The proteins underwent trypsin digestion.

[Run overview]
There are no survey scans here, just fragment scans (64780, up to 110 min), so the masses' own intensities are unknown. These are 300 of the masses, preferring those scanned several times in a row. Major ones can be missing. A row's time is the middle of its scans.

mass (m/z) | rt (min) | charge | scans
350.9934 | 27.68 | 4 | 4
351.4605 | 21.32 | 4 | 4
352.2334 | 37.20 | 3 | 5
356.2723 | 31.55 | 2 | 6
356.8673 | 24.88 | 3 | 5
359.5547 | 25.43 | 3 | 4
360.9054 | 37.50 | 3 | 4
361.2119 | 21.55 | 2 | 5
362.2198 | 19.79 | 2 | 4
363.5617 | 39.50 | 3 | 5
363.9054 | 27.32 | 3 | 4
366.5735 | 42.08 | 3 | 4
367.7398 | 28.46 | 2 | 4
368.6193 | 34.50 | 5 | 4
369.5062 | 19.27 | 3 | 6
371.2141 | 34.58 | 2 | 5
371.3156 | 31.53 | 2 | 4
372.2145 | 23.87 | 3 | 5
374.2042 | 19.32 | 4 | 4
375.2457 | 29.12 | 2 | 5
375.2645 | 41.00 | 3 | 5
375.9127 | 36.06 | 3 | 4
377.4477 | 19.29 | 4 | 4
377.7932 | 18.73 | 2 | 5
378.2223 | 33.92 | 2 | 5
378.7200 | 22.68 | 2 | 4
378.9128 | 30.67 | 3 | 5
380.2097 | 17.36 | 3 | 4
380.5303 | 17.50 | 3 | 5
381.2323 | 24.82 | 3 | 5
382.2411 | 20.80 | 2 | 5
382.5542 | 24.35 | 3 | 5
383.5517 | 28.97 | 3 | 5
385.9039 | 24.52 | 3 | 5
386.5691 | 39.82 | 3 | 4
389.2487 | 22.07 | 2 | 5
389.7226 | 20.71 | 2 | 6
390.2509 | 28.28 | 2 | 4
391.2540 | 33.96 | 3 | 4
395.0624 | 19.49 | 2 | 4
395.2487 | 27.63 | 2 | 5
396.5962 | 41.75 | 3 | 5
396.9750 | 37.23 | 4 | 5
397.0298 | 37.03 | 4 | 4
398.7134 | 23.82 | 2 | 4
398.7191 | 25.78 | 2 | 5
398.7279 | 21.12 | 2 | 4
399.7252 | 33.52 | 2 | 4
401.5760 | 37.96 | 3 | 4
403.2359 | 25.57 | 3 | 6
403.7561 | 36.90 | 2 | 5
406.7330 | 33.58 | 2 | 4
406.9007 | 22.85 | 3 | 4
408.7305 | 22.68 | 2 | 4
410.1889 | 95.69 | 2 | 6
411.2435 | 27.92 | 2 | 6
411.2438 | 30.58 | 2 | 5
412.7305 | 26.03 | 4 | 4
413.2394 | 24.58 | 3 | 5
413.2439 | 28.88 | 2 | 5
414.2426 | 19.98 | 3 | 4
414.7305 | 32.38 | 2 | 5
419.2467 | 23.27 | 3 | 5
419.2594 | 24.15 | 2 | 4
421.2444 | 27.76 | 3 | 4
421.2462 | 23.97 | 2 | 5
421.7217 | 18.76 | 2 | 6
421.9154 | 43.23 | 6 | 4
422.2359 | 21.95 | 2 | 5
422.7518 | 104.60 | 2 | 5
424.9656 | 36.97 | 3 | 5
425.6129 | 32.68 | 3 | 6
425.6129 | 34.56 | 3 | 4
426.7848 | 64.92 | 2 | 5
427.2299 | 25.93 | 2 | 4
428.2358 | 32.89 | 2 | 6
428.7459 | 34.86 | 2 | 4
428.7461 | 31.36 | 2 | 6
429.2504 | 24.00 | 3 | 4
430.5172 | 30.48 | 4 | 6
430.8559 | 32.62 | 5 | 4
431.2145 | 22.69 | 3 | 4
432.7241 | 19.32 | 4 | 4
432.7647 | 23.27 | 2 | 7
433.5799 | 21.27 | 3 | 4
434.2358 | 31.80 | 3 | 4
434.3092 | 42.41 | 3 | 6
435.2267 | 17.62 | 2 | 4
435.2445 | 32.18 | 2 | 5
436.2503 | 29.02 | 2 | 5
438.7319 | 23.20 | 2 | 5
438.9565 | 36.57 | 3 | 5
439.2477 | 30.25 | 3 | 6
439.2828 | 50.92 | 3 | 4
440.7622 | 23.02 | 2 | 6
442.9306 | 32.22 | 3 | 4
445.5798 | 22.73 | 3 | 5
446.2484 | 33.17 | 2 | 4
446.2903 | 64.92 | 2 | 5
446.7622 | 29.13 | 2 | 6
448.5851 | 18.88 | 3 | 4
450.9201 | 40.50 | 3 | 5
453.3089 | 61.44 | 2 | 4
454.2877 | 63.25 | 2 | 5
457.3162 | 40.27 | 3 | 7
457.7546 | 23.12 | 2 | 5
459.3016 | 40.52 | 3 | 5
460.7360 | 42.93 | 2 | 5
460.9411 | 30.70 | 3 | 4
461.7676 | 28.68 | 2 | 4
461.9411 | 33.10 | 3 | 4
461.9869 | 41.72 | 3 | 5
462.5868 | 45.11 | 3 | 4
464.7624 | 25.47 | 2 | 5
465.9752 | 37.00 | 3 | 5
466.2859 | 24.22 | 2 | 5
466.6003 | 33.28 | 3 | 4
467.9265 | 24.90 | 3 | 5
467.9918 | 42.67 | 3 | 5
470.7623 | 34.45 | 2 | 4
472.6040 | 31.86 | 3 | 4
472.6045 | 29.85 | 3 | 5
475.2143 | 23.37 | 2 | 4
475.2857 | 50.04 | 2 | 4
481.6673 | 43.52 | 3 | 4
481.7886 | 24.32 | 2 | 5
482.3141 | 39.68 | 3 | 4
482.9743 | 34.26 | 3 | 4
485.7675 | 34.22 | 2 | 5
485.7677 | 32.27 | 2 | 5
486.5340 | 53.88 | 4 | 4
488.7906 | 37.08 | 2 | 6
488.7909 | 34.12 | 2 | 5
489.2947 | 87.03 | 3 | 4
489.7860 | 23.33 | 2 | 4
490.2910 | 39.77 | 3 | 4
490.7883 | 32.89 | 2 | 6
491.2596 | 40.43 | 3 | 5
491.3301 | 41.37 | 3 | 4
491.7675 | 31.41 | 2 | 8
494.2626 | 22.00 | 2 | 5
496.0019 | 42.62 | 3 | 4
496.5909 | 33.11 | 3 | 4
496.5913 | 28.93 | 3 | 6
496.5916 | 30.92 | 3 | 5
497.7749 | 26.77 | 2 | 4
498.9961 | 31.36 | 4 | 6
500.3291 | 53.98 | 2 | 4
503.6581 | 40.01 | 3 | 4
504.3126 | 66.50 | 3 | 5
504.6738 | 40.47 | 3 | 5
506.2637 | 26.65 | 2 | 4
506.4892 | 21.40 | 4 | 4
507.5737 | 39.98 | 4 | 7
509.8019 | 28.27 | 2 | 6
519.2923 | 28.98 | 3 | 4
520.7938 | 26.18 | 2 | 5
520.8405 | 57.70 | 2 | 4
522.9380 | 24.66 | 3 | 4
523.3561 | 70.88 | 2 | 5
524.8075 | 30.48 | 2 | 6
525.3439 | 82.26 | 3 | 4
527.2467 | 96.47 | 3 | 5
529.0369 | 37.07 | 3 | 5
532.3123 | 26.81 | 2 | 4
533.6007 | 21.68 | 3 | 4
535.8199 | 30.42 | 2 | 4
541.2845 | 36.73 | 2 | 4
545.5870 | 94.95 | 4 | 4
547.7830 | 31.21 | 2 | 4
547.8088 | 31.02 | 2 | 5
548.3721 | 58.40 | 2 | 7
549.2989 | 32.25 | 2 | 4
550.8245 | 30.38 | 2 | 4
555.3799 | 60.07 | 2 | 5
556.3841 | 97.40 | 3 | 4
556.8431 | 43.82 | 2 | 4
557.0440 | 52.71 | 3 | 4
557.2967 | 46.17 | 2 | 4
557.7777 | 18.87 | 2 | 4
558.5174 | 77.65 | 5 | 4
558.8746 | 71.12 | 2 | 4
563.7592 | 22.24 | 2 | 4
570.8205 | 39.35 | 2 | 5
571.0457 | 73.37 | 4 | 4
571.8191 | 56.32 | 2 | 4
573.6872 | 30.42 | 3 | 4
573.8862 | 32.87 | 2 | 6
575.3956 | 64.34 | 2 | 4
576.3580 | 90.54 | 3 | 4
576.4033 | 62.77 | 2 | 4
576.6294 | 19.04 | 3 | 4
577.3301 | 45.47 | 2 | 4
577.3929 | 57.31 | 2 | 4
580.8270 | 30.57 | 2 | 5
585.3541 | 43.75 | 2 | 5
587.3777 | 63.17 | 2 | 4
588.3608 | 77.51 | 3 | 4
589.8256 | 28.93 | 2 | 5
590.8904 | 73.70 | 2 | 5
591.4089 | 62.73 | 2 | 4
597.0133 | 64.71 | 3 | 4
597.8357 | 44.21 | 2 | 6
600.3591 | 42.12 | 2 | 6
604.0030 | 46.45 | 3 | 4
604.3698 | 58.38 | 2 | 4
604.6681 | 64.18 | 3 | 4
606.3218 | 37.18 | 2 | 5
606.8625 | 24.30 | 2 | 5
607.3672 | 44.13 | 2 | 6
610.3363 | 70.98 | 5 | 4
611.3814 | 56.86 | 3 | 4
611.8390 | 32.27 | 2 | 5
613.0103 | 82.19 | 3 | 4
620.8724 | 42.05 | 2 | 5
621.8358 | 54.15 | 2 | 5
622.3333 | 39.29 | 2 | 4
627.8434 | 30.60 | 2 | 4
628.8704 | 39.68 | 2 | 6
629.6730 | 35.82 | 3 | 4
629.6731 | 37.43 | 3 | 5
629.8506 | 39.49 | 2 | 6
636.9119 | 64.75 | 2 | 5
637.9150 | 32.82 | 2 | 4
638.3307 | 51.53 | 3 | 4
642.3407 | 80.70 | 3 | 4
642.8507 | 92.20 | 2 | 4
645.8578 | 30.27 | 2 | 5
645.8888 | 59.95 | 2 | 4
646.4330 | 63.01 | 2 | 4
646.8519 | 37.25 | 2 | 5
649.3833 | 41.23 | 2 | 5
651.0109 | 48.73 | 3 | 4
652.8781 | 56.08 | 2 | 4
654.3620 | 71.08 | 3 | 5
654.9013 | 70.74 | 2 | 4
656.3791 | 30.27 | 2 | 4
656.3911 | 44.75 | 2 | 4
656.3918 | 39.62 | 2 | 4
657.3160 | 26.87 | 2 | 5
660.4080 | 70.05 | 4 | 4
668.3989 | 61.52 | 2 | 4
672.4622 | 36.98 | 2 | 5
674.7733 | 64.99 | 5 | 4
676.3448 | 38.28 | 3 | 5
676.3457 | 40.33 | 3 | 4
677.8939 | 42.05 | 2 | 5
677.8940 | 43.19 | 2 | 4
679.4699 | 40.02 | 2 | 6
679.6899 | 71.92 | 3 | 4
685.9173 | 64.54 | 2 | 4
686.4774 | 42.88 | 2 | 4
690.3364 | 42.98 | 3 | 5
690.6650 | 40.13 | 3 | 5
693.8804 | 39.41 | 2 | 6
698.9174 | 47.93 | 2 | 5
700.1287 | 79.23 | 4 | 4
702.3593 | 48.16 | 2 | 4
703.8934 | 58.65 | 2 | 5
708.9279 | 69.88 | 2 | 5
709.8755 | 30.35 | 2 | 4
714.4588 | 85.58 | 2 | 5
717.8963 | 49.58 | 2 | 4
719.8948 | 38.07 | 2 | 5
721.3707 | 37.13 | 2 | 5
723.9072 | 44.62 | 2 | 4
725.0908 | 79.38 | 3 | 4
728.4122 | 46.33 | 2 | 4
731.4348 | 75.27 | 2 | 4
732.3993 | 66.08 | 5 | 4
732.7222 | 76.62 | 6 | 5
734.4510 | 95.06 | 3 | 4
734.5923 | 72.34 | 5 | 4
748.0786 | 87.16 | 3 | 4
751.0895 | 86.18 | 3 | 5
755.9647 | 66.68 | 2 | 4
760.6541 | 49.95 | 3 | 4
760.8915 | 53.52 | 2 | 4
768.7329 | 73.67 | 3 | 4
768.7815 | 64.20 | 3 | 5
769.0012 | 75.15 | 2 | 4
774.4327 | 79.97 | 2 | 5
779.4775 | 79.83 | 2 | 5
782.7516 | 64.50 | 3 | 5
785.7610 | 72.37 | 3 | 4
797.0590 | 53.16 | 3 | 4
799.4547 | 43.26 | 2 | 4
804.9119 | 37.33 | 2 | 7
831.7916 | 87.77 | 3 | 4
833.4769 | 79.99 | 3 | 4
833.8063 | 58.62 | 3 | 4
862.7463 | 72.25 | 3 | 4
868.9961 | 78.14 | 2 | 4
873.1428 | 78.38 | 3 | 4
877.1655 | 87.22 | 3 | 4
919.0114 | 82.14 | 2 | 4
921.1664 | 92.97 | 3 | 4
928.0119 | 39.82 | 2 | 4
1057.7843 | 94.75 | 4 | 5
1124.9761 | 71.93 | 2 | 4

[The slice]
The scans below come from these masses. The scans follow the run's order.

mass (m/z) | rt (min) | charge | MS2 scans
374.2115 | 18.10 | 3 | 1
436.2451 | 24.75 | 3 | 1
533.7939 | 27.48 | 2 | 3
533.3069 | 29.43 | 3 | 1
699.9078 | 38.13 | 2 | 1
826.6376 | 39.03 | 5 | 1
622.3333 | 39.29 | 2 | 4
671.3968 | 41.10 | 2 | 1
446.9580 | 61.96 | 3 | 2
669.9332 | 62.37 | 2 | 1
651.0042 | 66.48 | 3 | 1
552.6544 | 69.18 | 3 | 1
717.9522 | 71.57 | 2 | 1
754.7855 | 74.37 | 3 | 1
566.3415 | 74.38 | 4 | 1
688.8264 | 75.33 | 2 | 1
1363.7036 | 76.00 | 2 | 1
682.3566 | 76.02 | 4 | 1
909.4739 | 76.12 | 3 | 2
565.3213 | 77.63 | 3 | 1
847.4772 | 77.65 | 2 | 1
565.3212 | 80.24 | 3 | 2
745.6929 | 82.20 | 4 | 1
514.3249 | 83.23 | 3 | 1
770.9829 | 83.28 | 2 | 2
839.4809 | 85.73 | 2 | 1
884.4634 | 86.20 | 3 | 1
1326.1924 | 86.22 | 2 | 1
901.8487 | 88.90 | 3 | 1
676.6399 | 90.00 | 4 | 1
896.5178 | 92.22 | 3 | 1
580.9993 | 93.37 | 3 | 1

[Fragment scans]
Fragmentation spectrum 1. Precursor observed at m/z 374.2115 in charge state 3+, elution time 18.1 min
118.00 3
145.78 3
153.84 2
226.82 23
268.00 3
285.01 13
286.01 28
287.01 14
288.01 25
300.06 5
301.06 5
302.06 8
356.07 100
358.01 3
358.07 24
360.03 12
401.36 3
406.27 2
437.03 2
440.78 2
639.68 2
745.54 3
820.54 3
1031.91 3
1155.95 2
Rank 1: unassigned

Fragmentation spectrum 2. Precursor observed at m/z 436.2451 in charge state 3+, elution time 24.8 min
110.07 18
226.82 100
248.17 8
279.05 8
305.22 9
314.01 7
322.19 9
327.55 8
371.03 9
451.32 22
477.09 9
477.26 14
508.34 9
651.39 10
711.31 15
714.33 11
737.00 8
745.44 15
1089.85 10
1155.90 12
Rank 1: no peptide assigned

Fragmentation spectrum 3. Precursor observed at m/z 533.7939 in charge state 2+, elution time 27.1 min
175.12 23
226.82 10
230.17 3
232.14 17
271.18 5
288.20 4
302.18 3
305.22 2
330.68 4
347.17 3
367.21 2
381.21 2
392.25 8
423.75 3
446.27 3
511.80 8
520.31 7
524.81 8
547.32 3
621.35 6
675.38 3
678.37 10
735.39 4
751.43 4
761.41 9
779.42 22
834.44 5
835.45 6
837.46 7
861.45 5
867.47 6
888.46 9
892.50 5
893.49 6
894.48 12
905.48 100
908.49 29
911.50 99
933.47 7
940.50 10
Rank 1: (tmtpro)-SLSGADGR
Est. probability: 90%
Competing matches: none close
Peaks accounted for:
m/z 175.12: y1
m/z 232.14: y2
m/z 305.22: tag ion
m/z 347.17: y3
m/z 392.25: b1
m/z 835.45: b6

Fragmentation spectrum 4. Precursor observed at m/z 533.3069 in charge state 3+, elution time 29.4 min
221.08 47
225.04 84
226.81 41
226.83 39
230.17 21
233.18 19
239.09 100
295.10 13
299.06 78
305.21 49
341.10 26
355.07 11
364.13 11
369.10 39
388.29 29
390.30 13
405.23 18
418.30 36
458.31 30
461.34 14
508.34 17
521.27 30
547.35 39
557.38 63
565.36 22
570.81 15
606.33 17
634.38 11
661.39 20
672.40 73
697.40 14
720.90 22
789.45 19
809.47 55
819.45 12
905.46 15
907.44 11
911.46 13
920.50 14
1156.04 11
Rank 1: K(tmtpro)NNQHDVAIVR
Est. probability: 95%
Competing matches: none close
Peaks accounted for:
m/z 305.21: tag ion
m/z 405.23: y7++
m/z 458.31: y4
m/z 521.27: b6++
m/z 547.35: b2
m/z 557.38: y5
m/z 570.81: b7++
m/z 606.33: b8++
m/z 661.39: b3
m/z 672.40: y6
m/z 789.45: b4
m/z 809.47: y7
m/z 920.50: y8-NH3

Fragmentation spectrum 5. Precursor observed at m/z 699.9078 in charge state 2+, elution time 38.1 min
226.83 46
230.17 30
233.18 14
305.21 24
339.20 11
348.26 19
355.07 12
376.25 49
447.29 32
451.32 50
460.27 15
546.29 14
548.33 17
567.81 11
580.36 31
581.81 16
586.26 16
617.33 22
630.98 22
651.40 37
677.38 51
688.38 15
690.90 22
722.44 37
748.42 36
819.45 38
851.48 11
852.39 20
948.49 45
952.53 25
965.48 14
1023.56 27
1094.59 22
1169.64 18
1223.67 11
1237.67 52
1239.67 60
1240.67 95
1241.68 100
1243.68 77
Rank 1: (tmtpro)-AATEAAEK(tmtpro)
Est. probability: 99%
Competing matches: none close
Peaks accounted for:
m/z 305.21: tag ion
m/z 348.26: a1
m/z 376.25: b1
m/z 447.29: b2
m/z 451.32: y1
m/z 548.33: b3
m/z 580.36: y2
m/z 651.40: y3
m/z 677.38: b4
m/z 690.90: precursor-H2O++
m/z 722.44: y4
m/z 748.42: b5
m/z 819.45: b6
m/z 851.48: y5
m/z 948.49: b7
m/z 952.53: y6
m/z 1023.56: y7

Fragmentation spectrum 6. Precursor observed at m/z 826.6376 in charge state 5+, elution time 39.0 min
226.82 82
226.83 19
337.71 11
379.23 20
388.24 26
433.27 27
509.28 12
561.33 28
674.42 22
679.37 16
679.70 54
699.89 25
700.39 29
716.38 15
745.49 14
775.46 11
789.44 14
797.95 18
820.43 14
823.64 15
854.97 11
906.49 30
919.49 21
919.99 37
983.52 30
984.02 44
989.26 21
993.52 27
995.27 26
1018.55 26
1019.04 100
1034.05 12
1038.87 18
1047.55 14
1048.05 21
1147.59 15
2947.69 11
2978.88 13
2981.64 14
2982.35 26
Rank 1: (tmtpro)-QQITQNPQRPVNEQQPQTEEK(tmtpro)K(tmtpro)ETHNS
Est. probability: 90%
Competing matches: none close
Peaks accounted for:
m/z 433.27: b1
m/z 561.33: b2
m/z 674.42: b3
m/z 679.37: y12+++
m/z 699.89: b9++
m/z 700.39: b9++ isotope
m/z 775.46: b4
m/z 789.44: b11-NH3++
m/z 797.95: b11++
m/z 854.97: b12++
m/z 919.49: b13++
m/z 919.99: b13++ isotope
m/z 983.52: b14++
m/z 984.02: b14++ isotope
m/z 1018.55: y12++
m/z 1047.55: b15++
m/z 1048.05: b15++ isotope

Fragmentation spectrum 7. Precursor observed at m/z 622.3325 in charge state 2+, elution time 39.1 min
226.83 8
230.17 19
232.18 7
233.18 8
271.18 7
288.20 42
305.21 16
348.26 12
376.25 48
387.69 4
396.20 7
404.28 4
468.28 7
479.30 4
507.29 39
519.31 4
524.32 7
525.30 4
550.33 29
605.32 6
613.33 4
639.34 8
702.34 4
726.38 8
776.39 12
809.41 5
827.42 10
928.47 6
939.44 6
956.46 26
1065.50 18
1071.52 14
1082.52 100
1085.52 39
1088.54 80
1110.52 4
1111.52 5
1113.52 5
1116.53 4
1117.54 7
Rank 1: (tmtpro)-YGNSTELR
Est. probability: 99%
Competing matches: none close
Peaks accounted for:
m/z 271.18: y2-NH3
m/z 288.20: y2
m/z 305.21: tag ion
m/z 468.28: b1
m/z 507.29: b2-H2O
m/z 525.30: b2
m/z 605.32: y5
m/z 613.33: precursor-H2O++
m/z 639.34: b3
m/z 702.34: y6-NH3
m/z 726.38: b4
m/z 776.39: y7
m/z 809.41: b5-H2O
m/z 827.42: b5
m/z 928.47: a6
m/z 939.44: b6-NH3
m/z 956.46: b6

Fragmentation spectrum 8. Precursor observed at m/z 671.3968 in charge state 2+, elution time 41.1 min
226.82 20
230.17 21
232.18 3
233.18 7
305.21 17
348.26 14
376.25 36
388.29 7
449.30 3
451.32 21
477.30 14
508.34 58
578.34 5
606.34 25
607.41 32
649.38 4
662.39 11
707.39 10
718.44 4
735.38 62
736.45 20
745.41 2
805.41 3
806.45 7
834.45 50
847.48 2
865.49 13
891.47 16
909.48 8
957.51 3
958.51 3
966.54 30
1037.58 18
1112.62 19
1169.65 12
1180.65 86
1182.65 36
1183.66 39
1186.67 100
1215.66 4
Rank 1: (tmtpro)-ATEEVGK(tmtpro)
Est. probability: 99%
Competing matches: none close
Peaks accounted for:
m/z 305.21: tag ion
m/z 348.26: a1
m/z 376.25: b1
m/z 449.30: a2
m/z 451.32: y1
m/z 477.30: b2
m/z 508.34: y2
m/z 578.34: a3
m/z 606.34: b3
m/z 607.41: y3
m/z 662.39: precursor-H2O++
m/z 707.39: a4
m/z 718.44: y4-H2O
m/z 735.38: b4
m/z 736.45: y4
m/z 806.45: a5
m/z 834.45: b5
m/z 847.48: y5-H2O
m/z 865.49: y5
m/z 891.47: b6
m/z 966.54: y6

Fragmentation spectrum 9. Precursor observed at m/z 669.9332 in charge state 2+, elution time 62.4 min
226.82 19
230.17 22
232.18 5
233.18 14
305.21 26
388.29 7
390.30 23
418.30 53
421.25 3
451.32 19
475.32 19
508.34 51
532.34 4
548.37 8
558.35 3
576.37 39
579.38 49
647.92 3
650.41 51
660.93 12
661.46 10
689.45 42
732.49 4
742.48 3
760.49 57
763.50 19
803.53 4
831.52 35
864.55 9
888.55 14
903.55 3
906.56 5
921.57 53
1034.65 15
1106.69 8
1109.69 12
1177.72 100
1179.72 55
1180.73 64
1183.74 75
Rank 1: (tmtpro)-LGTLAAGK(tmtpro)
Est. probability: 99%
Competing matches: none close
Peaks accounted for:
m/z 305.21: tag ion
m/z 390.30: a1
m/z 418.30: b1
m/z 451.32: y1
m/z 475.32: b2
m/z 508.34: y2
m/z 548.37: a3
m/z 558.35: b3-H2O
m/z 576.37: b3
m/z 579.38: y3
m/z 650.41: y4
m/z 660.93: precursor-H2O++
m/z 661.46: a4
m/z 689.45: b4
m/z 732.49: a5
m/z 742.48: b5-H2O
m/z 760.49: b5
m/z 763.50: y5
m/z 803.53: a6
m/z 831.52: b6
m/z 864.55: y6
m/z 888.55: b7
m/z 903.55: y7-H2O
m/z 921.57: y7

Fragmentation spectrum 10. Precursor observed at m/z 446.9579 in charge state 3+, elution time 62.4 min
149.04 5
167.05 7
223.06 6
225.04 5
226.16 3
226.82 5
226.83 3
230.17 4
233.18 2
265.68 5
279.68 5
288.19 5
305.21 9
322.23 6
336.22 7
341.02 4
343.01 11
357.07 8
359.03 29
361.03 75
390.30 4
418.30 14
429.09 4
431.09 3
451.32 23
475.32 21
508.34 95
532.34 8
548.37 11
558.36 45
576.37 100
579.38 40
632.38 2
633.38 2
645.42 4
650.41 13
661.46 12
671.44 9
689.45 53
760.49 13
The same neutral mass as scan 9, in a different charge state and at about the same time. Recurring here: that scan's b2, b3, b4, b5, y1, y2, y3 and y4.
Rank 1: (tmtpro)-LGTLAAGK(tmtpro)
Est. probability: 99%
Competing matches: none close
Peaks accounted for:
m/z 226.16: y1++
m/z 305.21: tag ion
m/z 390.30: a1
m/z 418.30: b1
m/z 451.32: y1
m/z 475.32: b2
m/z 508.34: y2
m/z 548.37: a3
m/z 558.36: b3-H2O
m/z 576.37: b3
m/z 579.38: y3
m/z 650.41: y4
m/z 661.46: a4
m/z 671.44: b4-H2O
m/z 689.45: b4
m/z 760.49: b5

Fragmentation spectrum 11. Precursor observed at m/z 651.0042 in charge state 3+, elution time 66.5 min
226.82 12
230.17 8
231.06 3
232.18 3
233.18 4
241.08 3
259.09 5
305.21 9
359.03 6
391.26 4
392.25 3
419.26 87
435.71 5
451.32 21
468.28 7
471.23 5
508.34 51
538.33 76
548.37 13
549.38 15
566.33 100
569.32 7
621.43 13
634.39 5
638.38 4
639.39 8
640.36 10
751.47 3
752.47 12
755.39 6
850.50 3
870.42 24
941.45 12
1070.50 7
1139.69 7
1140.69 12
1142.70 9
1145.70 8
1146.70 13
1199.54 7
Rank 1: (tmtpro)-YTADDAEEMIGK(tmtpro)
Est. probability: 99%
Competing matches: none close
Peaks accounted for:
m/z 305.21: tag ion
m/z 451.32: y1
m/z 468.28: b1
m/z 508.34: y2
m/z 569.32: b2
m/z 621.43: y3
m/z 640.36: b3
m/z 752.47: y4
m/z 755.39: b4
m/z 870.42: b5
m/z 941.45: b6
m/z 1070.50: b7
m/z 1199.54: b8

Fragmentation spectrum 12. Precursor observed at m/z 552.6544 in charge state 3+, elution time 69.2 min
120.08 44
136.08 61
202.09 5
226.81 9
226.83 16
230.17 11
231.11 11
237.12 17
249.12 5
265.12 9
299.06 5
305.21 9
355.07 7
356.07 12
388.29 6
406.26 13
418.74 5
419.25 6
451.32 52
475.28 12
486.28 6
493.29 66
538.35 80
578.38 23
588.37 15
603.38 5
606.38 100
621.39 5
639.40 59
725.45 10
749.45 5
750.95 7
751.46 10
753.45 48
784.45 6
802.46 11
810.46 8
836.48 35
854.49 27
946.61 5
Rank 1: (tmtpro)-TSIFTYTSK(tmtpro)
Est. probability: 99%
Competing matches: none close
Peaks accounted for:
m/z 120.08: immonium F
m/z 136.08: immonium Y
m/z 231.11: internal FT-H2O
m/z 237.12: internal TY-CO
m/z 249.12: internal FT
m/z 265.12: internal TY
m/z 305.21: tag ion
m/z 406.26: b1
m/z 451.32: y1
m/z 475.28: b2-H2O
m/z 493.29: b2
m/z 538.35: y2
m/z 578.38: a3
m/z 588.37: b3-H2O
m/z 606.38: b3
m/z 621.39: y3-H2O
m/z 639.40: y3
m/z 725.45: a4
m/z 753.45: b4
m/z 784.45: y4-H2O
m/z 802.46: y4
m/z 836.48: b5-H2O
m/z 854.49: b5

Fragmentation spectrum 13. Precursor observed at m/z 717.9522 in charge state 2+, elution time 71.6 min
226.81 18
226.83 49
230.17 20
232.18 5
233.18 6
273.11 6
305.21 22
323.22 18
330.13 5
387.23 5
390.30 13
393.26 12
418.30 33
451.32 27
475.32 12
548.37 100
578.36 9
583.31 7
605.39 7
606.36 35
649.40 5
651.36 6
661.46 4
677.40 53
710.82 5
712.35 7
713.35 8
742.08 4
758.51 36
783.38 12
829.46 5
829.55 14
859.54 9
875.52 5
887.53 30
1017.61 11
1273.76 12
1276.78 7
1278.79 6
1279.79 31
Rank 1: (tmtpro)-LGMAPLPK(tmtpro)
Est. probability: 99%
Competing matches: none close
Peaks accounted for:
m/z 305.21: tag ion
m/z 390.30: a1
m/z 418.30: b1
m/z 451.32: y1
m/z 475.32: b2
m/z 548.37: y2
m/z 578.36: a3
m/z 606.36: b3
m/z 649.40: a4
m/z 661.46: y3
m/z 677.40: b4
m/z 758.51: y4
m/z 829.55: y5
m/z 859.54: a6
m/z 887.53: b6
m/z 1017.61: y7

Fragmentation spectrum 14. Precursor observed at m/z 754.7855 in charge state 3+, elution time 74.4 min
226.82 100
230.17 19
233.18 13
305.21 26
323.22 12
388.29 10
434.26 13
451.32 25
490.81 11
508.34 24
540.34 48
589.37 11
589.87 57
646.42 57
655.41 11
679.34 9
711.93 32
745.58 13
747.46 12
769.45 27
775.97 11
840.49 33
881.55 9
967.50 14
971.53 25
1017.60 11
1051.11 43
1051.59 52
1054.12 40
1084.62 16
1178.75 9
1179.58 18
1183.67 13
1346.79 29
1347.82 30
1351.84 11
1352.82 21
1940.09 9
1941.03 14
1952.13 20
Rank 1: (tmtpro)-ENK(tmtpro)VVLMAGGFGK(tmtpro)
Est. probability: 99%
Competing matches: none close
Peaks accounted for:
m/z 305.21: tag ion
m/z 434.26: b1
m/z 451.32: y1
m/z 490.81: b3++
m/z 508.34: y2
m/z 540.34: b4++
m/z 589.87: b5++
m/z 646.42: b6++
m/z 655.41: y3
m/z 711.93: b7++
m/z 747.46: b8++
m/z 769.45: y5
m/z 775.97: b9++
m/z 840.49: y6
m/z 971.53: y7
m/z 1084.62: y8
m/z 1178.75: b5

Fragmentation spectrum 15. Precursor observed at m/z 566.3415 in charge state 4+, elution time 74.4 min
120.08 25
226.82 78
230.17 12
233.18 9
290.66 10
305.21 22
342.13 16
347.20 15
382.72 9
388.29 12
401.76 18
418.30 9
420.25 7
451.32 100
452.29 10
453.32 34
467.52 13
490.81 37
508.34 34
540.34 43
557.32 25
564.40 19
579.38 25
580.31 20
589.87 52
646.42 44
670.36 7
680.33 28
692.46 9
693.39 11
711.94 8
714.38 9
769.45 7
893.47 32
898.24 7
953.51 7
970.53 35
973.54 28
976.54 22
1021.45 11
Same neutral mass as scan 14, in a different charge state and at about the same time. The peaks in common include that scan's b3++, b4++, b5++, b6++, b7++, y1, y2 and y5.
Rank 1: (tmtpro)-ENK(tmtpro)VVLMAGGFGK(tmtpro)
Est. probability: 99%
Competing matches: none close
Peaks accounted for:
m/z 120.08: immonium F
m/z 305.21: tag ion
m/z 451.32: y1
m/z 490.81: b3++
m/z 508.34: y2
m/z 540.34: b4++
m/z 589.87: b5++
m/z 646.42: b6++
m/z 711.94: b7++
m/z 769.45: y5

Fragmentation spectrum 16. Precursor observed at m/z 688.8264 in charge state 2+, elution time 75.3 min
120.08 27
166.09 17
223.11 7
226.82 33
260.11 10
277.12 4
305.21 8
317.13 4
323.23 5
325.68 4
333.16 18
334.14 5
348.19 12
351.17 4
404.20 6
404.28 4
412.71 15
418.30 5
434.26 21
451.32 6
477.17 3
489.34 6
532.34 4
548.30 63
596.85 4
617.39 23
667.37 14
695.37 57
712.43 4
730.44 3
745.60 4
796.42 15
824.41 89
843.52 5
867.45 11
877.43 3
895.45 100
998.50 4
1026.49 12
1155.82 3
Rank 1: (tmtpro)-ENFEAMQGF
Est. probability: 99%
Competing matches: none close
Peaks accounted for:
m/z 120.08: immonium F
m/z 166.09: y1
m/z 223.11: y2
m/z 260.11: internal MQ
m/z 277.12: internal FE
m/z 305.21: tag ion
m/z 317.13: internal MQG
m/z 333.16: y3-H2O
m/z 334.14: y3-NH3
m/z 351.17: y3
m/z 434.26: b1
m/z 548.30: b2
m/z 667.37: a3
m/z 695.37: b3
m/z 796.42: a4
m/z 824.41: b4
m/z 867.45: a5
m/z 877.43: b5-H2O
m/z 895.45: b5
m/z 998.50: a6
m/z 1026.49: b6

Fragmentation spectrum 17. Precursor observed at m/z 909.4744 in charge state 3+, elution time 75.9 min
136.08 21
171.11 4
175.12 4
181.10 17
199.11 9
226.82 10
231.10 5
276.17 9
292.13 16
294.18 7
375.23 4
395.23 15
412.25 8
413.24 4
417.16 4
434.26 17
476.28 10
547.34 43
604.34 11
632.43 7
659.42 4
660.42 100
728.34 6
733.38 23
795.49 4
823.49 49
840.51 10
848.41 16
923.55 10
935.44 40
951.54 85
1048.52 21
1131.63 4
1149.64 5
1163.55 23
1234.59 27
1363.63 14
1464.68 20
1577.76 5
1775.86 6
Rank 1: (tmtpro)-ELIYQPTLTEADLSDEQTVTR
Est. probability: 99%
Competing matches: none close
Peaks accounted for:
m/z 136.08: immonium Y
m/z 171.11: internal PT-CO
m/z 175.12: y1
m/z 181.10: internal PT-H2O
m/z 199.11: internal PT
m/z 231.10: internal TE
m/z 276.17: y2
m/z 292.13: internal YQ
m/z 375.23: y3
m/z 413.24: internal PTLT
m/z 417.16: internal TEAD
m/z 434.26: b1
m/z 476.28: y4
m/z 547.34: b2
m/z 604.34: y5
m/z 632.43: a3
m/z 660.42: b3
m/z 733.38: y6
m/z 795.49: a4
m/z 823.49: b4
m/z 848.41: y7
m/z 923.55: a5
m/z 935.44: y8
m/z 951.54: b5
m/z 1048.52: y9
m/z 1131.63: b7-H2O
m/z 1149.64: b7
m/z 1163.55: y10
m/z 1234.59: y11
m/z 1363.63: y12
m/z 1464.68: y13
m/z 1577.76: y14
m/z 1775.86: y16

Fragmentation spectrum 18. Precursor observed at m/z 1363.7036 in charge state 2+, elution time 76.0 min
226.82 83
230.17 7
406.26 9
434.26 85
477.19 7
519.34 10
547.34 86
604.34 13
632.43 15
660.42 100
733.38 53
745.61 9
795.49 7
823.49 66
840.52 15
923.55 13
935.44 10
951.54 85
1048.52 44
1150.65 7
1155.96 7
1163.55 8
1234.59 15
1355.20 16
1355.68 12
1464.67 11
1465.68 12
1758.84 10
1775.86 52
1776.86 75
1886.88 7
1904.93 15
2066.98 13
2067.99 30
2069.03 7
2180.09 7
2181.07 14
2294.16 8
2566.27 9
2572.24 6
Same neutral mass as scan 17, at another charge and at about the same time. Recurring here: scan 17's y5, y6, y8, y9, y10, y11, y13 and y16.
Rank 1: (tmtpro)-ELIYQPTLTEADLSDEQTVTR
Est. probability: 99%
Competing matches: none close
Peaks accounted for:
m/z 406.26: a1
m/z 434.26: b1
m/z 519.34: a2
m/z 547.34: b2
m/z 604.34: y5
m/z 632.43: a3
m/z 660.42: b3
m/z 733.38: y6
m/z 795.49: a4
m/z 823.49: b4
m/z 923.55: a5
m/z 935.44: y8
m/z 951.54: b5
m/z 1048.52: y9
m/z 1163.55: y10
m/z 1234.59: y11
m/z 1464.67: y13
m/z 1465.68: y13 isotope
m/z 1758.84: y16-NH3
m/z 1775.86: y16
m/z 1776.86: y16 isotope
m/z 1886.88: y17-NH3
m/z 2066.98: y18
m/z 2067.99: y18 isotope

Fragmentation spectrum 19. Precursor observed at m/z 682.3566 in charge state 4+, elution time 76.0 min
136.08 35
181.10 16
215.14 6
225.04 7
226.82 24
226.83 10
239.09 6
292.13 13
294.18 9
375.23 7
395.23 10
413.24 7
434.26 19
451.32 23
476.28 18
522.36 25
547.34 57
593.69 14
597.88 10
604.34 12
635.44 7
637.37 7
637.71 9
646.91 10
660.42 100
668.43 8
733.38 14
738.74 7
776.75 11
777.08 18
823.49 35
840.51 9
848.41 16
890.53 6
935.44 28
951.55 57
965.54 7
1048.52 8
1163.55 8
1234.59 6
Same neutral mass as scan 17, at another charge and at about the same time. Shared peaks include scan 17's y4, y5, y6, y7, y8, y9, y10 and y11.
Rank 1: (tmtpro)-ELIYQPTLTEADLSDEQTVTR
Est. probability: 99%
Competing matches: none close
Peaks accounted for:
m/z 136.08: immonium Y
m/z 215.14: internal TL
m/z 292.13: internal YQ
m/z 375.23: y3
m/z 413.24: internal PTLT
m/z 434.26: b1
m/z 476.28: y4
m/z 547.34: b2
m/z 604.34: y5
m/z 660.42: b3
m/z 733.38: y6
m/z 823.49: b4
m/z 848.41: y7
m/z 935.44: y8
m/z 951.55: b5
m/z 1048.52: y9
m/z 1163.55: y10
m/z 1234.59: y11

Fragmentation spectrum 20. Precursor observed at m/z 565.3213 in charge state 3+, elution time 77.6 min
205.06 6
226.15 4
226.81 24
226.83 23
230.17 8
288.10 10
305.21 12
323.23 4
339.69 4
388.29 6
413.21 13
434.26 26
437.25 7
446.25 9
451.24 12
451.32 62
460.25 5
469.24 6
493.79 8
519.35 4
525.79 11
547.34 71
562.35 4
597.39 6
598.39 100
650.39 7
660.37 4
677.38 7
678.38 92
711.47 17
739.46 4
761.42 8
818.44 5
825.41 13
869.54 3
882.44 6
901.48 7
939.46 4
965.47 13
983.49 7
Rank 1: (tmtpro)-ELMM(ox)GTIFK(tmtpro)
Est. probability: 75%
Competing matches: (tmtpro)-ELMM(ox)GTLFK(tmtpro) (confidence 25%)
The I/L forms fit the peaks equally well.
Peaks accounted for, taking the likeliest candidate:
m/z 205.06: internal M(ox)G
m/z 305.21: tag ion
m/z 434.26: b1
m/z 451.32: y1
m/z 519.35: a2
m/z 547.34: b2
m/z 598.39: y2
m/z 650.39: a3
m/z 660.37: b3-H2O
m/z 678.38: b3
m/z 711.47: y3
m/z 761.42: b4-CH4SO
m/z 818.44: b5-CH4SO
m/z 825.41: b4
m/z 869.54: y5
m/z 882.44: b5
m/z 965.47: b6-H2O
m/z 983.49: b6

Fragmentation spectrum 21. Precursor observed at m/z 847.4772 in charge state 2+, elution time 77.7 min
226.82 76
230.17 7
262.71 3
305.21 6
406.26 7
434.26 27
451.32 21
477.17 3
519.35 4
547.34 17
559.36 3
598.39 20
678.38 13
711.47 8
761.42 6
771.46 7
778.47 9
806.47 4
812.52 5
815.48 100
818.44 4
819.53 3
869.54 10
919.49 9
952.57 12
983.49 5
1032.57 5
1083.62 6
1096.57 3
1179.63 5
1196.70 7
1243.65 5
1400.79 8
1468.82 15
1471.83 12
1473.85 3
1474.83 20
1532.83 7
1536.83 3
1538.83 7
Rank 1: (tmtpro)-ELMM(ox)GTIFK(tmtpro)
Est. probability: 75%
Competing matches: (tmtpro)-ELMM(ox)GTLFK(tmtpro) (confidence 25%)
The I/L forms fit the peaks equally well.
Peaks accounted for, taking the likeliest candidate:
m/z 305.21: tag ion
m/z 406.26: a1
m/z 434.26: b1
m/z 451.32: y1
m/z 519.35: a2
m/z 547.34: b2
m/z 598.39: y2
m/z 678.38: b3
m/z 711.47: y3
m/z 761.42: b4-CH4SO
m/z 812.52: y4
m/z 815.48: precursor-CH4SO++
m/z 818.44: b5-CH4SO
m/z 869.54: y5
m/z 919.49: b6-CH4SO
m/z 952.57: y6-CH4SO
m/z 983.49: b6
m/z 1032.57: b7-CH4SO
m/z 1083.62: y7-CH4SO
m/z 1096.57: b7
m/z 1179.63: b8-CH4SO
m/z 1196.70: y8-CH4SO

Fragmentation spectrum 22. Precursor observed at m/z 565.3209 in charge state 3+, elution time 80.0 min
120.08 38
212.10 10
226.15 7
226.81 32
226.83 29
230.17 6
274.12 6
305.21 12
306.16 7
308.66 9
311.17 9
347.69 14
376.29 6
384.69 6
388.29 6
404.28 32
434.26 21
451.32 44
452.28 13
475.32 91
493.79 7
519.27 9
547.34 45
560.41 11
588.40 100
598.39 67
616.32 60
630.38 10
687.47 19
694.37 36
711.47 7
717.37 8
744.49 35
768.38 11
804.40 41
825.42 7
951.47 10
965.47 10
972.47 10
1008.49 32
Rank 1: (tmtpro)-ELM(ox)MGTIFK(tmtpro)
Est. probability: 75%
Competing matches: (tmtpro)-ELM(ox)MGTLFK(tmtpro) (confidence 25%)
The I/L forms fit the peaks equally well.
Peaks accounted for, taking the likeliest candidate:
m/z 120.08: immonium F
m/z 305.21: tag ion
m/z 434.26: b1
m/z 451.32: y1
m/z 547.34: b2
m/z 598.39: y2
m/z 630.38: b3-CH4SO
m/z 694.37: b3
m/z 711.47: y3
m/z 825.42: b4
m/z 965.47: b6-H2O

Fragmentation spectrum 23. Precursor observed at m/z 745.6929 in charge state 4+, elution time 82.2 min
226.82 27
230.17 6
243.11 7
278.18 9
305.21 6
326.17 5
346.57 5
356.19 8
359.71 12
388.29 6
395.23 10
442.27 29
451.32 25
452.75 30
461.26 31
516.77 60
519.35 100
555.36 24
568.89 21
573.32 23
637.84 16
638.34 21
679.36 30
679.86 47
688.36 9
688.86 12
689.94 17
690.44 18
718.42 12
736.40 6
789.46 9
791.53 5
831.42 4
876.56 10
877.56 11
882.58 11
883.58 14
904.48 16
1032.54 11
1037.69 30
Rank 1: (tmtpro)-HIYADQIETLLNQVPGK(tmtpro)K(tmtpro)
Est. probability: 99%
Competing matches: none close
Peaks accounted for:
m/z 243.11: internal NQ
m/z 278.18: b2++
m/z 305.21: tag ion
m/z 346.57: y4+++
m/z 356.19: internal LNQ
m/z 359.71: b3++
m/z 395.23: b4++
m/z 442.27: b1
m/z 451.32: y1
m/z 452.75: b5++
m/z 516.77: b6++
m/z 519.35: y4++
m/z 555.36: b2
m/z 568.89: y5++
m/z 573.32: b7++
m/z 637.84: b8++
m/z 638.34: b8++ isotope
m/z 679.36: b9-H2O++
m/z 679.86: b9-H2O++ isotope
m/z 688.36: b9++
m/z 688.86: b9++ isotope
m/z 689.94: y7++
m/z 690.44: y7++ isotope
m/z 718.42: b3
m/z 789.46: b4
m/z 904.48: b5
m/z 1032.54: b6
m/z 1037.69: y4

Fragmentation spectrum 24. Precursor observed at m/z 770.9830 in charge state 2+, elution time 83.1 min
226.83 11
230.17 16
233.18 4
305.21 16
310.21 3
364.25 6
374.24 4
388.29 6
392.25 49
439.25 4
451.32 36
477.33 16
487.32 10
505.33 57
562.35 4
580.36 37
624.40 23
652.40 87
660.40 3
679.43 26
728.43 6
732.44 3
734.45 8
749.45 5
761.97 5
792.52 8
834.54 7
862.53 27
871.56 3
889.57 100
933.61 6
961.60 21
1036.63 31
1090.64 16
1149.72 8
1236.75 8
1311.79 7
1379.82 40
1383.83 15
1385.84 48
Rank 1: (tmtpro)-SIFPLVEK(tmtpro)
Est. probability: 99%
Competing matches: none close
Peaks accounted for:
m/z 305.21: tag ion
m/z 310.21: internal PLV
m/z 364.25: a1
m/z 392.25: b1
m/z 439.25: internal PLVE
m/z 451.32: y1
m/z 477.33: a2
m/z 487.32: b2-H2O
m/z 505.33: b2
m/z 562.35: y2-H2O
m/z 580.36: y2
m/z 624.40: a3
m/z 652.40: b3
m/z 679.43: y3
m/z 749.45: b4
m/z 761.97: precursor-H2O++
m/z 792.52: y4
m/z 834.54: a5
m/z 862.53: b5
m/z 871.56: y5-H2O
m/z 889.57: y5
m/z 933.61: a6
m/z 961.60: b6
m/z 1036.63: y6
m/z 1090.64: b7
m/z 1149.72: y7

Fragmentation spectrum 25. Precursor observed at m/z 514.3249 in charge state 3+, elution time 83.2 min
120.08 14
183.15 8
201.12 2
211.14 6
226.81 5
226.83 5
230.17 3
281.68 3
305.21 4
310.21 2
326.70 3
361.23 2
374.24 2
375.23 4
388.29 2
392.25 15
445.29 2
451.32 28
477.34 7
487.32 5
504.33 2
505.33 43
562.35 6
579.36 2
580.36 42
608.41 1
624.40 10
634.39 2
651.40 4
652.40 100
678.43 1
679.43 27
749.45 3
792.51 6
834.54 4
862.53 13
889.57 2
The same neutral mass as scan 24, in a different charge state and at about the same time. The peaks in common include that scan's b3, b4, b5, y1, y2, y3, y4 and y5.
Rank 1: (tmtpro)-SIFPLVEK(tmtpro)
Est. probability: 99%
Competing matches: none close
Peaks accounted for:
m/z 120.08: immonium F
m/z 183.15: internal PL-CO
m/z 211.14: internal PL
m/z 281.68: y2-H2O++
m/z 305.21: tag ion
m/z 310.21: internal PLV
m/z 392.25: b1
m/z 445.29: y5++
m/z 451.32: y1
m/z 477.34: a2
m/z 487.32: b2-H2O
m/z 505.33: b2
m/z 562.35: y2-H2O
m/z 580.36: y2
m/z 624.40: a3
m/z 634.39: b3-H2O
m/z 652.40: b3
m/z 679.43: y3
m/z 749.45: b4
m/z 792.51: y4
m/z 834.54: a5
m/z 862.53: b5
m/z 889.57: y5

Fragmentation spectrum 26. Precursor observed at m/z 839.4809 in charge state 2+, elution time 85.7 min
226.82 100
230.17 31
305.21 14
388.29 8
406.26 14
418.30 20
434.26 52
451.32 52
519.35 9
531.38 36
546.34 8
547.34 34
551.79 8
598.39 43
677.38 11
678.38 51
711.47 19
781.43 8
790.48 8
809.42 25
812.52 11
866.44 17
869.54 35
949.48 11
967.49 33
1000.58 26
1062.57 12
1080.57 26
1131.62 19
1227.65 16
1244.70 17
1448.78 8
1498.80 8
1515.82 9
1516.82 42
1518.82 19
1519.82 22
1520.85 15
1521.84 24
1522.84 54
Rank 1: (tmtpro)-ELMMGTIFK(tmtpro)
Est. probability: 75%
Competing matches: (tmtpro)-ELMMGTLFK(tmtpro) (confidence 25%)
The I/L forms fit the peaks equally well.
Peaks accounted for, taking the likeliest candidate:
m/z 305.21: tag ion
m/z 406.26: a1
m/z 434.26: b1
m/z 451.32: y1
m/z 519.35: a2
m/z 547.34: b2
m/z 598.39: y2
m/z 678.38: b3
m/z 711.47: y3
m/z 781.43: a4
m/z 809.42: b4
m/z 812.52: y4
m/z 866.44: b5
m/z 869.54: y5
m/z 949.48: b6-H2O
m/z 967.49: b6
m/z 1000.58: y6
m/z 1062.57: b7-H2O
m/z 1080.57: b7
m/z 1131.62: y7
m/z 1227.65: b8
m/z 1244.70: y8

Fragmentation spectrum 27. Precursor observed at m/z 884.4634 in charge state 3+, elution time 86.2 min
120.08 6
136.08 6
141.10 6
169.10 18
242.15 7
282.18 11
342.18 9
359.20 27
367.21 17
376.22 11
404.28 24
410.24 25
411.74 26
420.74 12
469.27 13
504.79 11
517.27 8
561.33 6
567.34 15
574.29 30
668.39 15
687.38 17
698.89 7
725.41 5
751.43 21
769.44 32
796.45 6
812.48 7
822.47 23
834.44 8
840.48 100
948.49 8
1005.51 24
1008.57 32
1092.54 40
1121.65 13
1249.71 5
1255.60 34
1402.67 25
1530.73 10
Rank 1: (tmtpro)-VYTTAPALQFYSGNFLGGTPSR
Est. probability: 99%
Competing matches: none close
Peaks accounted for:
m/z 120.08: immonium F
m/z 136.08: immonium Y
m/z 141.10: internal AP-CO
m/z 169.10: internal AP
m/z 242.15: internal LQ
m/z 282.18: internal PAL
m/z 342.18: y3-NH3
m/z 359.20: y3
m/z 404.28: b1
m/z 410.24: internal PALQ
m/z 517.27: y5
m/z 567.34: b2
m/z 574.29: y6
m/z 668.39: b3
m/z 687.38: y7
m/z 751.43: b4-H2O
m/z 769.44: b4
m/z 812.48: a5
m/z 822.47: b5-H2O
m/z 834.44: y8
m/z 840.48: b5
m/z 948.49: y9
m/z 1005.51: y10
m/z 1008.57: b7
m/z 1092.54: y11
m/z 1121.65: b8
m/z 1249.71: b9
m/z 1255.60: y12
m/z 1402.67: y13
m/z 1530.73: y14

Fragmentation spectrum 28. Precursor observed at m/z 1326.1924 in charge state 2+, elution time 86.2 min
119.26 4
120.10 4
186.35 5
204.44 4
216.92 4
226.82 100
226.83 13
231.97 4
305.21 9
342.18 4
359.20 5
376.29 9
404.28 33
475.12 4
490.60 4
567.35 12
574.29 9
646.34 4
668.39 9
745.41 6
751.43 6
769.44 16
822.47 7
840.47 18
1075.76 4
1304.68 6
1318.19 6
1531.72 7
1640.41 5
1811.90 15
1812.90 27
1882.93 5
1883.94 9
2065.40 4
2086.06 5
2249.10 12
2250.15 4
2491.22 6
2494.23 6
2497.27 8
The same neutral mass as scan 27, at another charge and at about the same time. Shared peaks include scan 27's b1, b2, b3, b4, b5, y3 and y6.
Rank 1: (tmtpro)-VYTTAPALQFYSGNFLGGTPSR
Est. probability: 90%
Competing matches: none close
Peaks accounted for:
m/z 305.21: tag ion
m/z 342.18: y3-NH3
m/z 359.20: y3
m/z 376.29: a1
m/z 404.28: b1
m/z 567.35: b2
m/z 574.29: y6
m/z 668.39: b3
m/z 751.43: b4-H2O
m/z 769.44: b4
m/z 822.47: b5-H2O
m/z 840.47: b5
m/z 1811.90: y17
m/z 1812.90: y17 isotope
m/z 1882.93: y18
m/z 1883.94: y18 isotope

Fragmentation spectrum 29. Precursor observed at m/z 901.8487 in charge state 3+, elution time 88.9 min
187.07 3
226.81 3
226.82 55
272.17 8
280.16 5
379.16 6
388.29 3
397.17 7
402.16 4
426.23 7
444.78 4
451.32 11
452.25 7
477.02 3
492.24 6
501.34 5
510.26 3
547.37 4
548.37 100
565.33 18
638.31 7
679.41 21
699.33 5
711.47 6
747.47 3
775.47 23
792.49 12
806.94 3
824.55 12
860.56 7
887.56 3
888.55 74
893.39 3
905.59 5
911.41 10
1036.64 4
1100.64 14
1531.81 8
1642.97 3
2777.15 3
Rank 1: (tmtpro)-M(ox)LPLIPDPSLQSGEILMPK(tmtpro)
Est. probability: 99%
Competing matches: none close
Peaks accounted for:
m/z 187.07: internal GE
m/z 397.17: internal PDPS
m/z 402.16: internal QSGE
m/z 426.23: internal PSLQ
m/z 444.78: y5-NH3++
m/z 451.32: y1
m/z 452.25: b1
m/z 501.34: b2-CH4SO
m/z 510.26: internal PDPSL
m/z 548.37: y2
m/z 565.33: b2
m/z 638.31: internal PDPSLQ
m/z 679.41: y3
m/z 711.47: b4-CH4SO
m/z 747.47: a4
m/z 775.47: b4
m/z 792.49: y4
m/z 824.55: b5-CH4SO
m/z 860.56: a5
m/z 888.55: b5
m/z 905.59: y5
m/z 1036.64: b7-CH4SO
m/z 1100.64: b7

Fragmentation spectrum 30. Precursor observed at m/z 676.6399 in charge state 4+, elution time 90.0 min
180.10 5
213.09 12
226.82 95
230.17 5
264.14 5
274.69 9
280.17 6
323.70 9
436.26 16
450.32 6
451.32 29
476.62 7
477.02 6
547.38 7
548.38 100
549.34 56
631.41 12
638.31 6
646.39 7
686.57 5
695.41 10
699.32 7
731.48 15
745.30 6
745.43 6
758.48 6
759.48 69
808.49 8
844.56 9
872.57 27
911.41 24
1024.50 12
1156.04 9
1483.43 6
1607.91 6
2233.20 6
Rank 1: (tmtpro)-MLPLIPDPSLQSGEILM(ox)PK(tmtpro)
Est. probability: 99%
Competing matches: none close
Peaks accounted for:
m/z 213.09: internal PD
m/z 274.69: y2++
m/z 436.26: b1
m/z 451.32: y1
m/z 548.38: y2
m/z 549.34: b2
m/z 631.41: y3-CH4SO
m/z 638.31: internal PDPSLQ
m/z 646.39: b3
m/z 695.41: y3
m/z 731.48: a4
m/z 759.48: b4
m/z 808.49: y4
m/z 844.56: a5
m/z 872.57: b5

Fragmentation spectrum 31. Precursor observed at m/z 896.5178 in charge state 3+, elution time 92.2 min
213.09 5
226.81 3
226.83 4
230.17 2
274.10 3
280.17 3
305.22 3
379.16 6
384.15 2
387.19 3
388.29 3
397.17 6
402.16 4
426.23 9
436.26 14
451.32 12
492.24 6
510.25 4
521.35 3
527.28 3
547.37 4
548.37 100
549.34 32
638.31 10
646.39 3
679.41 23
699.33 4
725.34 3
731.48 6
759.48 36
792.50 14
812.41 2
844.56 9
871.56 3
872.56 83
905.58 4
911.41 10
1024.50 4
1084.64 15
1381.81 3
Relative to scan 29, the neutral mass is about 15.99 Da lighter. The peaks in common include scan 29's y1, y2, y3, y4 and y5. Shifted by that mass: scan 29's b1 to 436.26, b2 to 549.34, b4 to 759.48, b5 to 872.56, b7 to 1084.64.
Rank 1: (tmtpro)-MLPLIPDPSLQSGEILMPK(tmtpro)
Est. probability: 99%
Competing matches: none close
Peaks accounted for:
m/z 213.09: internal PD
m/z 274.10: internal SGE
m/z 305.22: tag ion
m/z 387.19: internal SGEI
m/z 397.17: internal PDPS
m/z 402.16: internal QSGE
m/z 426.23: internal PSLQ
m/z 436.26: b1
m/z 451.32: y1
m/z 510.25: internal PDPSL
m/z 521.35: a2
m/z 548.37: y2
m/z 549.34: b2
m/z 638.31: internal PDPSLQ
m/z 646.39: b3
m/z 679.41: y3
m/z 731.48: a4
m/z 759.48: b4
m/z 792.50: y4
m/z 844.56: a5
m/z 872.56: b5
m/z 905.58: y5
m/z 1084.64: b7
m/z 1381.81: b10

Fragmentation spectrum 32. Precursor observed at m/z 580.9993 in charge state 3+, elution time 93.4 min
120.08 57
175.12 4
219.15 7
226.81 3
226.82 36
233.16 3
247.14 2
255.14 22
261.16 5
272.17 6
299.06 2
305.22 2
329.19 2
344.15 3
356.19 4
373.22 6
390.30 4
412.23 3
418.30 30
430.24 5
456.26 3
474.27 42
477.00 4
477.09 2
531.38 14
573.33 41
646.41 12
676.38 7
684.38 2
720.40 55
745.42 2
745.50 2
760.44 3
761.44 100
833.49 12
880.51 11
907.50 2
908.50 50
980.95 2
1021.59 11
Rank 1: (tmtpro)-LIDDFLFVTTPR
Est. probability: 99%
Competing matches: none close
Peaks accounted for:
m/z 120.08: immonium F
m/z 175.12: y1
m/z 219.15: internal FV-CO
m/z 233.16: internal FL-CO
m/z 247.14: internal FV
m/z 255.14: y2-NH3
m/z 261.16: internal FL
m/z 272.17: y2
m/z 305.22: tag ion
m/z 344.15: internal IDD
m/z 356.19: y3-NH3
m/z 373.22: y3
m/z 390.30: a1
m/z 418.30: b1
m/z 456.26: y4-H2O
m/z 474.27: y4
m/z 531.38: b2
m/z 573.33: y5
m/z 646.41: b3
m/z 720.40: y6
m/z 761.44: b4
m/z 833.49: y7
m/z 880.51: a5
m/z 908.50: b5
m/z 1021.59: b6

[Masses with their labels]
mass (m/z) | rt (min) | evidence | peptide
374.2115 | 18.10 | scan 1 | not assigned
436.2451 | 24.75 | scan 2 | not assigned
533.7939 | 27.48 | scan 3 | (tmtpro)-SLSGADGR
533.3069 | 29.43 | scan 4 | K(tmtpro)NNQHDVAIVR
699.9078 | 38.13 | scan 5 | (tmtpro)-AATEAAEK(tmtpro)
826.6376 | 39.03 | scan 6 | (tmtpro)-QQITQNPQRPVNEQQPQTEEK(tmtpro)K(tmtpro)ETHNS
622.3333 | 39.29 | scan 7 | (tmtpro)-YGNSTELR
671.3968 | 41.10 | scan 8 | (tmtpro)-ATEEVGK(tmtpro)
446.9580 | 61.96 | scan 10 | (tmtpro)-LGTLAAGK(tmtpro)
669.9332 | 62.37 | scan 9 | (tmtpro)-LGTLAAGK(tmtpro)
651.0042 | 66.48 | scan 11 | (tmtpro)-YTADDAEEMIGK(tmtpro)
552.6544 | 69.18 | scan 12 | (tmtpro)-TSIFTYTSK(tmtpro)
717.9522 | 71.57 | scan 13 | (tmtpro)-LGMAPLPK(tmtpro)
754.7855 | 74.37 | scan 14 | (tmtpro)-ENK(tmtpro)VVLMAGGFGK(tmtpro)
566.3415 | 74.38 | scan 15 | (tmtpro)-ENK(tmtpro)VVLMAGGFGK(tmtpro)
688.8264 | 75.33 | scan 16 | (tmtpro)-ENFEAMQGF
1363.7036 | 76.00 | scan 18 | (tmtpro)-ELIYQPTLTEADLSDEQTVTR
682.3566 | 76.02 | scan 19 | (tmtpro)-ELIYQPTLTEADLSDEQTVTR
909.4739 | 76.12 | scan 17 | (tmtpro)-ELIYQPTLTEADLSDEQTVTR
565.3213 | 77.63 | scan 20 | (tmtpro)-ELMM(ox)GTIFK(tmtpro) (I or L uncertain)
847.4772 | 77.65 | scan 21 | (tmtpro)-ELMM(ox)GTIFK(tmtpro) (I or L uncertain)
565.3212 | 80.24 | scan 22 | (tmtpro)-ELM(ox)MGTIFK(tmtpro) (I or L uncertain)
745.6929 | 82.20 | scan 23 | (tmtpro)-HIYADQIETLLNQVPGK(tmtpro)K(tmtpro)
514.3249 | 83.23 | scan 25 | (tmtpro)-SIFPLVEK(tmtpro)
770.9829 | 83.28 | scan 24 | (tmtpro)-SIFPLVEK(tmtpro)
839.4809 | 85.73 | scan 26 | (tmtpro)-ELMMGTIFK(tmtpro) (I or L uncertain)
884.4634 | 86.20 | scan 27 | (tmtpro)-VYTTAPALQFYSGNFLGGTPSR
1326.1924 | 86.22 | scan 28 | (tmtpro)-VYTTAPALQFYSGNFLGGTPSR
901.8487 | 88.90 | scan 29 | (tmtpro)-M(ox)LPLIPDPSLQSGEILMPK(tmtpro)
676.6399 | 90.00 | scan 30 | (tmtpro)-MLPLIPDPSLQSGEILM(ox)PK(tmtpro)
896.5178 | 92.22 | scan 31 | (tmtpro)-MLPLIPDPSLQSGEILMPK(tmtpro)
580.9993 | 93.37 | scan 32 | (tmtpro)-LIDDFLFVTTPR